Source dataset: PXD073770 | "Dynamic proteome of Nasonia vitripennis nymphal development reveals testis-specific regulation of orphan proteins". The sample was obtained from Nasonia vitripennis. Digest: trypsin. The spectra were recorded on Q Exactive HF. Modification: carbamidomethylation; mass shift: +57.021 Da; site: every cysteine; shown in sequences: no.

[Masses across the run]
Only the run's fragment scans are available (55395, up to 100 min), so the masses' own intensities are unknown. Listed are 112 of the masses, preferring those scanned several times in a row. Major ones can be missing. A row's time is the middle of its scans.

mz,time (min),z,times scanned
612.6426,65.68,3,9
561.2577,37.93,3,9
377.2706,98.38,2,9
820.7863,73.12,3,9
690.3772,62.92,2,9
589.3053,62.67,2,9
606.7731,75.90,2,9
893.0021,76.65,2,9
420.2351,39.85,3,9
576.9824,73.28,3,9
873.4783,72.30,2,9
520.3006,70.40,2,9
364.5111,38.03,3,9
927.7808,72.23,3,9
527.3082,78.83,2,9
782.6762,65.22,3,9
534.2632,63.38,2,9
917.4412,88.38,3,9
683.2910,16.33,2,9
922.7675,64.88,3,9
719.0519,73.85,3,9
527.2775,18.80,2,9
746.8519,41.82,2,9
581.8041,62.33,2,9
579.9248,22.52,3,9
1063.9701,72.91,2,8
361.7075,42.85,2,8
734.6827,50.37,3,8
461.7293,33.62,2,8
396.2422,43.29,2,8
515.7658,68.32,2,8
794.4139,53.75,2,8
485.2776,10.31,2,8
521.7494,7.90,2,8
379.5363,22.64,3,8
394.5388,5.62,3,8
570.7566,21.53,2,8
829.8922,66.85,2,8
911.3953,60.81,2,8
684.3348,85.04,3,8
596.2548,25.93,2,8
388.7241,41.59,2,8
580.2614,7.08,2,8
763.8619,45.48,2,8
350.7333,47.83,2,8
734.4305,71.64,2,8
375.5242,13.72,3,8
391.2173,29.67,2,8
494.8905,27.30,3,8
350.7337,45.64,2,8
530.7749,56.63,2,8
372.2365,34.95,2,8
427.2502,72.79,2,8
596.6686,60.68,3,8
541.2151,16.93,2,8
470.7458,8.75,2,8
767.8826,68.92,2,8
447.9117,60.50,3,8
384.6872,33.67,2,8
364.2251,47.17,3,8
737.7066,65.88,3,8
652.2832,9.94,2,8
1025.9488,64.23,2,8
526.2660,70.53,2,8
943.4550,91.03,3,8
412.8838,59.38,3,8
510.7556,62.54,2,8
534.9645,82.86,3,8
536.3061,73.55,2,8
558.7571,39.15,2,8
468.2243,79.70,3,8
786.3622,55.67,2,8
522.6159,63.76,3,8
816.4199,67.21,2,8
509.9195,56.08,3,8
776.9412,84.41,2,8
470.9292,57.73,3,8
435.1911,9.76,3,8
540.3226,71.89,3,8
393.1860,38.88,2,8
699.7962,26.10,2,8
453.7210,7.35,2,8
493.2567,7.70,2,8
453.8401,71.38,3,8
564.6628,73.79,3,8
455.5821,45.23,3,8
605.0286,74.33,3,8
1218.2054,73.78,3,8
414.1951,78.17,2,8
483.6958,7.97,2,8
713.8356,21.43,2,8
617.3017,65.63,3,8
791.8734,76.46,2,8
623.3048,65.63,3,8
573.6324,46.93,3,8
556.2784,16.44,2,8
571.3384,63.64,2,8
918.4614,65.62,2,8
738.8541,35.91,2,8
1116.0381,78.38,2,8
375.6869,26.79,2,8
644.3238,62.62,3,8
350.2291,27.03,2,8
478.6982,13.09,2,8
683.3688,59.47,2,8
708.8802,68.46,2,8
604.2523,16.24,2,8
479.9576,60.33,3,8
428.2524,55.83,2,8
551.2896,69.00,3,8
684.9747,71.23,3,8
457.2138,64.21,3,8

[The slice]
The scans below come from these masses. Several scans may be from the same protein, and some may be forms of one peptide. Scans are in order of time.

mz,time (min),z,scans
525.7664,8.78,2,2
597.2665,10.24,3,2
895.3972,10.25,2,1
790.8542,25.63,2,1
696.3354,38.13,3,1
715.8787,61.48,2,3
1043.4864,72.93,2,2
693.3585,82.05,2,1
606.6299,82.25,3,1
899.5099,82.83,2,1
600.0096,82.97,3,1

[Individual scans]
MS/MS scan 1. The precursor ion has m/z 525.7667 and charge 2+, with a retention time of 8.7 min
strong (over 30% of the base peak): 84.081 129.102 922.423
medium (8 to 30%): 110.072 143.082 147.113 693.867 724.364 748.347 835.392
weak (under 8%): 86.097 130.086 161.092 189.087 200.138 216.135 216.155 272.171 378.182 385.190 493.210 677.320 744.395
Sequences that fit:
1. KSSAALDCAK 99%
Identified fragments:
mz,ion
147.113,y1
378.182,y3
493.210,y4
677.320,y6
835.392,y8
922.423,y9
216.135,b2
129.102,y1-H2O
130.086,y1-NH3
200.138,y2-H2O
84.081,imm. K-NH3
86.097,imm. L/I

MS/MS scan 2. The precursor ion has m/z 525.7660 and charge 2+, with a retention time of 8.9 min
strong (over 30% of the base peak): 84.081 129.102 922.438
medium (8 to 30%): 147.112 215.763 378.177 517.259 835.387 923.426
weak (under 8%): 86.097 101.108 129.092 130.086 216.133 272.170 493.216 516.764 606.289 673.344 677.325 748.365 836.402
Same precursor as scan 1 and at about the same time. Shared peaks include that scan's b2, y1, y3, y4, y6, y8 and y9.
Sequences that fit:
1. KSSAALDCAK 99%
Identified fragments:
mz,ion
147.112,y1
378.177,y3
493.216,y4
606.289,y5
677.325,y6
748.365,y7
835.387,y8
922.438,y9
216.133,b2
673.344,b7
129.102,y1-H2O
130.086,y1-NH3
101.108,a1
516.764,precursor-H2O++
517.259,precursor-NH3++
84.081,imm. K-NH3
86.097,imm. L/I

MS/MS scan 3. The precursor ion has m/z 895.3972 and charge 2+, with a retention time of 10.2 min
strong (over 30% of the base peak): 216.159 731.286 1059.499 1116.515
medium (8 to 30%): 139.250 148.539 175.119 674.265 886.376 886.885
Sequences that fit:
1. FTCQHGPAECQGNKR 60%
Identified fragments:
mz,ion
175.119,y1
1059.499,y9
1116.515,y10
674.265,b5
731.286,b6
886.376,precursor-H2O++
886.885,precursor-NH3++

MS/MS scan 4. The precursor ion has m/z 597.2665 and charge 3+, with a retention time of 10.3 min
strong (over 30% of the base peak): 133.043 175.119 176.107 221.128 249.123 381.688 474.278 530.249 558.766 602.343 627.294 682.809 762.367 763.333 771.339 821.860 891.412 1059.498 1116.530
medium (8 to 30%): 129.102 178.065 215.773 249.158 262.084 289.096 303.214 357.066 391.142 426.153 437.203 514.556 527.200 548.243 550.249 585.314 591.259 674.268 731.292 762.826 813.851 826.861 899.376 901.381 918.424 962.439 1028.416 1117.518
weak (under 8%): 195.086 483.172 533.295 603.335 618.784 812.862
Sequences that fit:
1. FTCQHGPAECQGNKR 99%
Identified fragments:
mz,ion
175.119,y1
303.214,y2
474.278,y4
602.343,y5
762.367,y6
381.688,y6++
891.412,y7
962.439,y8
1059.498,y9
530.249,y9++
1116.530,y10
558.766,y10++
627.294,y11++
771.339,y13++
821.860,y14++
548.243,y14+++
249.123,b2
674.268,b5
731.292,b6
899.376,b8
1028.416,b9
585.314,y5-NH3
437.203,y7-H2O++
550.249,y10-NH3++
618.784,y11-NH3++
682.809,y12-NH3++
762.826,y13-NH3++
812.862,y14-H2O++
391.142,b3-H2O
221.128,a2
591.259,precursor-H2O+++
195.086,internal HG
262.084,internal TC
289.096,internal CQ
426.153,internal CQH
527.200,internal TCQH
133.043,imm. C(cam)
763.333,y13-NH3++ isotope

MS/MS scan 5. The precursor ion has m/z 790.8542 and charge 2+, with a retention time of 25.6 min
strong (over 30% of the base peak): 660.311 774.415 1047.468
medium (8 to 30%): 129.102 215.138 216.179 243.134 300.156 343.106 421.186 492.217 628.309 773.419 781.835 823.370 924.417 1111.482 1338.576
Sequences that fit:
1. LEGGGGGETYPAAGCGK 90%
Identified fragments:
mz,ion
421.186,y4
492.217,y5
660.311,y7
823.370,y8
924.417,y9
1338.576,y15
243.134,b2
300.156,b3
129.102,y1-H2O
215.138,a2
781.835,precursor-H2O++

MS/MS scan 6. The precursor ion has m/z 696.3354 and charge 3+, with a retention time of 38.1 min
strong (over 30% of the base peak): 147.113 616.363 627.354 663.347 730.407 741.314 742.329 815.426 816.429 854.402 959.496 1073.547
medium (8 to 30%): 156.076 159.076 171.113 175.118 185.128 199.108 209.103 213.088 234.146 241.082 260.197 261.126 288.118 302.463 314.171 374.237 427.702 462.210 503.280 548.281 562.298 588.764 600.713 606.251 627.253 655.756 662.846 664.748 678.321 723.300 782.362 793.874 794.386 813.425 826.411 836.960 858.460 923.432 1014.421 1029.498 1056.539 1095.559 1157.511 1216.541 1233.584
Sequences that fit:
1. HAETTSNLCNTQNLENLK 99%
Identified fragments:
mz,ion
147.113,y1
260.197,y2
374.237,y3
503.280,y4
616.363,y5
730.407,y6
858.460,y7
1073.547,y9
1233.584,y10
209.103,b2
741.314,b7
854.402,b8
427.702,b8++
1014.421,b9
1056.539,y9-NH3
1216.541,y10-NH3
723.300,b7-H2O
606.251,b11-H2O++

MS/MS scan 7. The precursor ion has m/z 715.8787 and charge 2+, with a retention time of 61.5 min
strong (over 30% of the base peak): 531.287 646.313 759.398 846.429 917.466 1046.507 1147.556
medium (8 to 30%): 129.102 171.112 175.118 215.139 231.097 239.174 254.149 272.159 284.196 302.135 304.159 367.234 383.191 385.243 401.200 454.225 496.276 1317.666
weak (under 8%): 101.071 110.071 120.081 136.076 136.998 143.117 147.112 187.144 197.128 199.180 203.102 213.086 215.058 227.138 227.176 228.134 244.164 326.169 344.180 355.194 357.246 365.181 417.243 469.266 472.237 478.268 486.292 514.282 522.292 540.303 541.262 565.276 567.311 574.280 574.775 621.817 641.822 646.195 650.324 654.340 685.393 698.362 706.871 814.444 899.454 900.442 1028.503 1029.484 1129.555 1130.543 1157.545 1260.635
Sequences that fit:
1. IGLTEASIDNIER 99%
Identified fragments:
mz,ion
175.118,y1
304.159,y2
417.243,y3
531.287,y4
646.313,y5
759.398,y6
846.429,y7
917.466,y8
1046.507,y9
1147.556,y10
574.280,y10++
1260.635,y11
1317.666,y12
171.112,b2
284.196,b3
385.243,b4
514.282,b5
899.454,y8-H2O
900.442,y8-NH3
1028.503,y9-H2O
1029.484,y9-NH3
1129.555,y10-H2O
565.276,y10-H2O++
621.817,y11-H2O++
650.324,y12-H2O++
367.234,b4-H2O
496.276,b5-H2O
567.311,b6-H2O
654.340,b7-H2O
143.117,a2
357.246,a4
486.292,a5
706.871,precursor-H2O++
187.144,internal LT-CO
197.128,internal LT-H2O
203.102,internal TE-CO
213.086,internal TE-H2O
215.139,internal LT
228.134,internal NI
231.097,internal TE
254.149,internal GLT-H2O
272.159,internal GLT
302.135,internal TEA
326.169,internal LTE-H2O
344.180,internal LTE
401.200,internal GLTE

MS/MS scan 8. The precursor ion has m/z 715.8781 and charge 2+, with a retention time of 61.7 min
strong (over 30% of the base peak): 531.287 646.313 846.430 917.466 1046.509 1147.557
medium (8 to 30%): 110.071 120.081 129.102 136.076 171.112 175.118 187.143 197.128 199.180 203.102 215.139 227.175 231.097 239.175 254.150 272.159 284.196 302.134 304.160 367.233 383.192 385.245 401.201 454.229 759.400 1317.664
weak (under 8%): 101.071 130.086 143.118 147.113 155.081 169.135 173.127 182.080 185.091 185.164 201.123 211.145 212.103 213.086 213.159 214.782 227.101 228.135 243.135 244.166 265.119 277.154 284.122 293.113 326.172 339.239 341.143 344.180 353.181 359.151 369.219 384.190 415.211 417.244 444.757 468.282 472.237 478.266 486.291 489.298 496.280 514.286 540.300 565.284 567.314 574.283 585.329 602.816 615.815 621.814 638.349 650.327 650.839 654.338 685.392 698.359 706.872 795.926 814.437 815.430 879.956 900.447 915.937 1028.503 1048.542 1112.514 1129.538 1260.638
Same precursor as scan 7 and at about the same time. The peaks in common include that scan's y6, y7, y8, y9, y10, y10++, y11 and y12.
Sequences that fit:
1. IGLTEASIDNIER 99%
Identified fragments:
mz,ion
175.118,y1
304.160,y2
417.244,y3
531.287,y4
646.313,y5
759.400,y6
846.430,y7
917.466,y8
1046.509,y9
1147.557,y10
574.283,y10++
1260.638,y11
1317.664,y12
171.112,b2
284.196,b3
385.245,b4
514.286,b5
585.329,b6
415.211,y7-NH3++
900.447,y8-NH3
1028.503,y9-H2O
1129.538,y10-H2O
621.814,y11-H2O++
650.327,y12-H2O++
367.233,b4-H2O
496.280,b5-H2O
567.314,b6-H2O
654.338,b7-H2O
143.118,a2
486.291,a5
706.872,precursor-H2O++
173.127,internal SI-CO
187.143,internal LT-CO
197.128,internal LT-H2O
201.123,internal SI
203.102,internal TE-CO
213.086,internal TE-H2O
215.139,internal LT
228.135,internal NI
231.097,internal TE
243.135,internal IE
254.150,internal GLT-H2O
272.159,internal GLT
284.122,internal TEA-H2O
302.134,internal TEA
326.172,internal LTE-H2O
344.180,internal LTE
401.201,internal GLTE

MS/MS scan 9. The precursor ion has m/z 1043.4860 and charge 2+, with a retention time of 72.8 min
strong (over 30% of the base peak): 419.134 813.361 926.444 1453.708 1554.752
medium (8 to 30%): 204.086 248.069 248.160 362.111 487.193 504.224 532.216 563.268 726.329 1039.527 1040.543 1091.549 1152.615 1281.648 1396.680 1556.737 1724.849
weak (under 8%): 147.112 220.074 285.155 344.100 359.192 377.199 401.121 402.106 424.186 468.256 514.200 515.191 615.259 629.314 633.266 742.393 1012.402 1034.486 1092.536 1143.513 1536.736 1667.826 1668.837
Sequences that fit:
1. CSNGITGDELLISYGEETK 99%
Identified fragments:
mz,ion
147.112,y1
248.160,y2
377.199,y3
563.268,y5
726.329,y6
813.361,y7
926.444,y8
1039.527,y9
1152.615,y10
1281.648,y11
1396.680,y12
1453.708,y13
1554.752,y14
1667.826,y15
1724.849,y16
248.069,b2
362.111,b3
419.134,b4
532.216,b5
633.266,b6
359.192,y3-H2O
1536.736,y14-H2O
344.100,b3-H2O
401.121,b4-H2O
402.106,b4-NH3
514.200,b5-H2O
515.191,b5-NH3
615.259,b6-H2O
220.074,a2
504.224,a5
1034.486,precursor-H2O++
285.155,internal NGI
1668.837,y15 isotope

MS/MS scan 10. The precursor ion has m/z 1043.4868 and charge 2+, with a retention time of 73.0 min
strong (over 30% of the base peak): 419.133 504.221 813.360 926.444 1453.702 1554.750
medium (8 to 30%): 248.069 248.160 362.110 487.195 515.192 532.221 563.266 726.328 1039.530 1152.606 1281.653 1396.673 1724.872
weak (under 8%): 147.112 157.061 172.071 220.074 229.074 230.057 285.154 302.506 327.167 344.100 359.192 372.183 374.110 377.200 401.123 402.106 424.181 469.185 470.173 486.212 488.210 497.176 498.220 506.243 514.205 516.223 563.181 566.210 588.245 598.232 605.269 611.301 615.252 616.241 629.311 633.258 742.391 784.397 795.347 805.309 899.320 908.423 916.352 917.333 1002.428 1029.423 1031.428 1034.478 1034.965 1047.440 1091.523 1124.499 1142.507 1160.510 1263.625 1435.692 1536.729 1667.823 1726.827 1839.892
The same precursor as scan 9 and at about the same time. The peaks in common include that scan's y9, y10, y11, y12, y13, y14, y15 and y16.
Sequences that fit:
1. CSNGITGDELLISYGEETK 99%
Identified fragments:
mz,ion
147.112,y1
248.160,y2
377.200,y3
506.243,y4
563.266,y5
726.328,y6
813.360,y7
926.444,y8
1039.530,y9
1152.606,y10
1281.653,y11
1396.673,y12
1453.702,y13
1554.750,y14
1667.823,y15
1724.872,y16
248.069,b2
362.110,b3
419.133,b4
532.221,b5
633.258,b6
805.309,b8
1047.440,b10
1160.510,b11
359.192,y3-H2O
795.347,y7-H2O
908.423,y8-H2O
1263.625,y11-H2O
1435.692,y13-H2O
1536.729,y14-H2O
230.057,b2-H2O
344.100,b3-H2O
401.123,b4-H2O
402.106,b4-NH3
514.205,b5-H2O
515.192,b5-NH3
615.252,b6-H2O
616.241,b6-NH3
916.352,b9-H2O
917.333,b9-NH3
1029.423,b10-H2O
1142.507,b11-H2O
220.074,a2
504.221,a5
605.269,a6
1034.478,precursor-H2O++
1034.965,precursor-NH3++
172.071,internal NG
285.154,internal NGI

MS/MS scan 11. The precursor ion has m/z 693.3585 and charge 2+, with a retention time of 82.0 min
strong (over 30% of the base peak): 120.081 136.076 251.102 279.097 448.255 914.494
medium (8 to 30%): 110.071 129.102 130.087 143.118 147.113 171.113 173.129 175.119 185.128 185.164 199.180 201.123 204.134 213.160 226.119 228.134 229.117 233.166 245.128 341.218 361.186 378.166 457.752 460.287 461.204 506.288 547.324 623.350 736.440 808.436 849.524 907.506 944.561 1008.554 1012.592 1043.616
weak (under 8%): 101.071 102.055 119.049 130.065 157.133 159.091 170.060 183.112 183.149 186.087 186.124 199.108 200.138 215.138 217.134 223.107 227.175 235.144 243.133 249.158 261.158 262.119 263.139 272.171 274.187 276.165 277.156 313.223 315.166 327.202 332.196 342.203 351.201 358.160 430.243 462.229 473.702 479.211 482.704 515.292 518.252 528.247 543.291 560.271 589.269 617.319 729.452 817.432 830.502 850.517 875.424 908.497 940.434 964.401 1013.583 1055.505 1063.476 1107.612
Sequences that fit:
1. DYVTVNFVPFGK 99%
Identified fragments:
mz,ion
147.113,y1
204.134,y2
351.201,y3
448.255,y4
547.324,y5
808.436,y7
907.506,y8
1008.554,y9
1107.612,y10
279.097,b2
378.166,b3
479.211,b4
129.102,y1-H2O
130.087,y1-NH3
186.124,y2-H2O
430.243,y4-H2O
461.204,b4-H2O
560.271,b5-H2O
251.102,a2
173.129,internal VT-CO
183.112,internal VT-H2O
201.123,internal VT
217.134,internal PF-CO
235.144,internal YV-CO
245.128,internal PF
262.119,internal NF
263.139,internal YV
315.166,internal TVN
361.186,internal VNF
120.081,imm. F
136.076,imm. Y

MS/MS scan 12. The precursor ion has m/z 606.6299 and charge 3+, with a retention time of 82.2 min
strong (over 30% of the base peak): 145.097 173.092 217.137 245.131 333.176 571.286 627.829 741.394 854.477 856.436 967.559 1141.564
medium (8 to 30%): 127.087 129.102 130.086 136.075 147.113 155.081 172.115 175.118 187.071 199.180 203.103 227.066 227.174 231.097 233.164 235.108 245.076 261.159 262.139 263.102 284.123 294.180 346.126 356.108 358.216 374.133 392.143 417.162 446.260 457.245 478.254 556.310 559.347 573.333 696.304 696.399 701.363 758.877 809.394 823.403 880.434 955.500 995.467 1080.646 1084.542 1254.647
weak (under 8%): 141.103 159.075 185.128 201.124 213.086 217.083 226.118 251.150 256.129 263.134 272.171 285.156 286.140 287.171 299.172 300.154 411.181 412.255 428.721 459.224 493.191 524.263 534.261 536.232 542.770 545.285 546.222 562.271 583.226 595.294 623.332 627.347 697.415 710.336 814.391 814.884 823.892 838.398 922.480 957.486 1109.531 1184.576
Sequences that fit:
1. ATEDFIGEVCHLIADK 99%
Identified fragments:
mz,ion
147.113,y1
262.139,y2
333.176,y3
446.260,y4
559.347,y5
696.399,y6
856.436,y7
428.721,y7++
955.500,y8
478.254,y8++
1084.542,y9
542.770,y9++
1141.564,y10
571.286,y10++
1254.647,y11
627.829,y11++
701.363,y12++
758.877,y13++
823.403,y14++
173.092,b2
417.162,b4
129.102,y1-H2O
130.086,y1-NH3
534.261,y9-NH3++
814.391,y14-H2O++
814.884,y14-NH3++
155.081,b2-H2O
284.123,b3-H2O
546.222,b5-H2O
145.097,a2
159.075,internal GE-CO
185.128,internal IA
187.071,internal GE
199.180,internal LI-CO
203.103,internal TE-CO
213.086,internal TE-H2O
217.083,internal ED-CO
227.066,internal ED-H2O
227.174,internal LI
231.097,internal TE
233.164,internal FI-CO
235.108,internal DF-CO
245.076,internal ED
251.150,internal HL
261.159,internal FI
263.102,internal DF
286.140,internal GEV
300.154,internal IGE
346.126,internal TED
374.133,internal EDF-H2O
392.143,internal EDF
411.181,internal CHL
493.191,internal TEDF
524.263,internal CHLI
Probable second peptide in the scan: MLLLNAVYFK [z=2] - b2 245.131, y2 294.180, b3 358.216, y3 457.245, y4 556.310, y5 627.347, y6 741.394, y7 854.477, y8 967.559, y9 1080.646

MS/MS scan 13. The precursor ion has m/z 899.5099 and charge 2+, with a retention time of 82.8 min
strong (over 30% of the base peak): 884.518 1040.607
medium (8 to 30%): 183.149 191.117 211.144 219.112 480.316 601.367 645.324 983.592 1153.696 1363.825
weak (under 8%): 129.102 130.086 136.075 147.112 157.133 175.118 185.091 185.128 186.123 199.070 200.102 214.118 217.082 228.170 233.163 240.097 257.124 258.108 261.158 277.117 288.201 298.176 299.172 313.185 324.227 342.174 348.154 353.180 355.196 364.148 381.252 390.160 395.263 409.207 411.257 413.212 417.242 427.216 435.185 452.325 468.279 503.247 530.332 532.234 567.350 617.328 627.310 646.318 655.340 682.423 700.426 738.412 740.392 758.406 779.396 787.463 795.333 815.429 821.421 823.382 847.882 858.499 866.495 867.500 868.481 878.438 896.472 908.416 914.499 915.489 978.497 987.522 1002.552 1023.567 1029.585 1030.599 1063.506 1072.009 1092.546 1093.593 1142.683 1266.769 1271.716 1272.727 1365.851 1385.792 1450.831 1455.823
Sequences that fit:
1. AFESPLLGVPSVALNGVK 99%
Identified fragments:
mz,ion
147.112,y1
417.242,y4
530.332,y5
601.367,y6
700.426,y7
787.463,y8
884.518,y9
983.592,y10
1040.607,y11
1153.696,y12
1266.769,y13
1363.825,y14
682.423,y14++
219.112,b2
348.154,b3
435.185,b4
532.234,b5
645.324,b6
758.406,b7
815.429,b8
914.499,b9
129.102,y1-H2O
130.086,y1-NH3
228.170,y2-H2O
866.495,y9-H2O
867.500,y9-NH3
1023.567,y11-NH3
627.310,b6-H2O
740.392,b7-H2O
896.472,b9-H2O
191.117,a2
617.328,a6
157.133,internal AL-CO
183.149,internal PL-CO
185.091,internal SP
185.128,internal AL
199.070,internal ES-H2O
211.144,internal PL
217.082,internal ES
277.117,internal FE
298.176,internal SPL
299.172,internal ALN
324.227,internal PLL
355.196,internal PSVA
364.148,internal FES
381.252,internal PLLG
411.257,internal SPLL
427.216,internal ESPL
468.279,internal PSVAL
480.316,internal PLLGV
Probable second peptide in the scan: NVQALEIELQSQLALK [z=2] - b2 214.118, b3 342.174, b4 413.212, b6 655.340, y9 1029.585, y10 1142.683, y11 1271.716

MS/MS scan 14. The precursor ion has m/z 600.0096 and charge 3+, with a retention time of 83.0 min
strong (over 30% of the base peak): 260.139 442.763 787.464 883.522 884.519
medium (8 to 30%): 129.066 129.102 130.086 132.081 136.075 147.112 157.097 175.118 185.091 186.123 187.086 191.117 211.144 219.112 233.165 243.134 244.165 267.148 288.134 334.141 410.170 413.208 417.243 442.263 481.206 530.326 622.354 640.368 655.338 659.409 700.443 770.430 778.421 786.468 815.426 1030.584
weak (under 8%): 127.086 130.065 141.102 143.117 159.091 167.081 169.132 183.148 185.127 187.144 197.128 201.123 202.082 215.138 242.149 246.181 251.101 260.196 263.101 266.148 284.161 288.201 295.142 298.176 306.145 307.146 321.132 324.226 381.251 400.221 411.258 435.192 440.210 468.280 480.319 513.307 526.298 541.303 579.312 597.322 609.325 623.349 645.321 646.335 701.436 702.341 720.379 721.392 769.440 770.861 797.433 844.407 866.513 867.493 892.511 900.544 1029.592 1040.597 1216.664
Same neutral mass as scan 13, in a different charge state and at about the same time. Recurring here: that scan's b6, b8, y1, y4, y5, y8, y9 and y11.
Sequences that fit:
1. AFESPLLGVPSVALNGVK 98%
Identified fragments:
mz,ion
147.112,y1
246.181,y2
417.243,y4
530.326,y5
700.443,y7
787.464,y8
884.519,y9
442.763,y9++
1040.597,y11
219.112,b2
435.192,b4
645.321,b6
815.426,b8
129.102,y1-H2O
130.086,y1-NH3
400.221,y4-NH3
513.307,y5-NH3
770.430,y8-NH3
866.513,y9-H2O
867.493,y9-NH3
191.117,a2
266.148,internal VPS-H2O
284.161,internal VPS
298.176,internal SPL
324.226,internal PLL
381.251,internal PLLG
411.258,internal SPLL
468.280,internal PSVAL
480.319,internal PLLGV
Probable second peptide in the scan: NVQALEIELQSQLALK [z=3] - y2 260.196, b5 526.298, b6 655.338, y6 659.409, y8 900.544, y9 1029.592

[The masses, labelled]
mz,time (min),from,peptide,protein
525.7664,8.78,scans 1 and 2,KSSAALDCAK,Gamma-interferon inducible lysosomal thiol reductase (A0A7M7G873)
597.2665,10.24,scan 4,FTCQHGPAECQGNKR,Gamma-interferon inducible lysosomal thiol reductase (A0A7M7G873)
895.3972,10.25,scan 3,FTCQHGPAECQGNKR (uncertain),"Gamma-interferon inducible lysosomal thiol reductase (A0A7M7G873), if the peptide is right"
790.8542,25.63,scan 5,LEGGGGGETYPAAGCGK,DUF4776 domain-containing protein (A0A7M7H9Q3)
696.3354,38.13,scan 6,HAETTSNLCNTQNLENLK,DUF4776 domain-containing protein (A0A7M7H9Q3)
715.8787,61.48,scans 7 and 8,IGLTEASIDNIER,Gamma-interferon inducible lysosomal thiol reductase (A0A7M7G873)
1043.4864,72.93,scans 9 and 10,CSNGITGDELLISYGEETK,Gamma-interferon inducible lysosomal thiol reductase (A0A7M7G873)
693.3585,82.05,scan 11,DYVTVNFVPFGK,Gamma-interferon inducible lysosomal thiol reductase (A0A7M7G873)
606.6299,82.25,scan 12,ATEDFIGEVCHLIADK,Gamma-interferon inducible lysosomal thiol reductase (A0A7M7G873)
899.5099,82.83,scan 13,AFESPLLGVPSVALNGVK,Gamma-interferon inducible lysosomal thiol reductase (A0A7M7G873)
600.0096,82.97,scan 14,AFESPLLGVPSVALNGVK,Gamma-interferon inducible lysosomal thiol reductase (A0A7M7G873)

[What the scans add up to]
- Scans 1, 2, 4, 7, 8, 9, 10, 11, 12, 13 and 14: 7 peptides of Gamma-interferon inducible lysosomal thiol reductase (100121049, A0A7M7G873). These scans cover residues 55-66, 77-91, 125-134, 136-185 and 189-204 of its 220 residues. Scan 3 may belong here too.
- Scans 5 and 6: 2 peptides of DUF4776 domain-containing protein (A0A7M7H9Q3). These scans cover residues 200-216 and 348-365 of its 736 residues.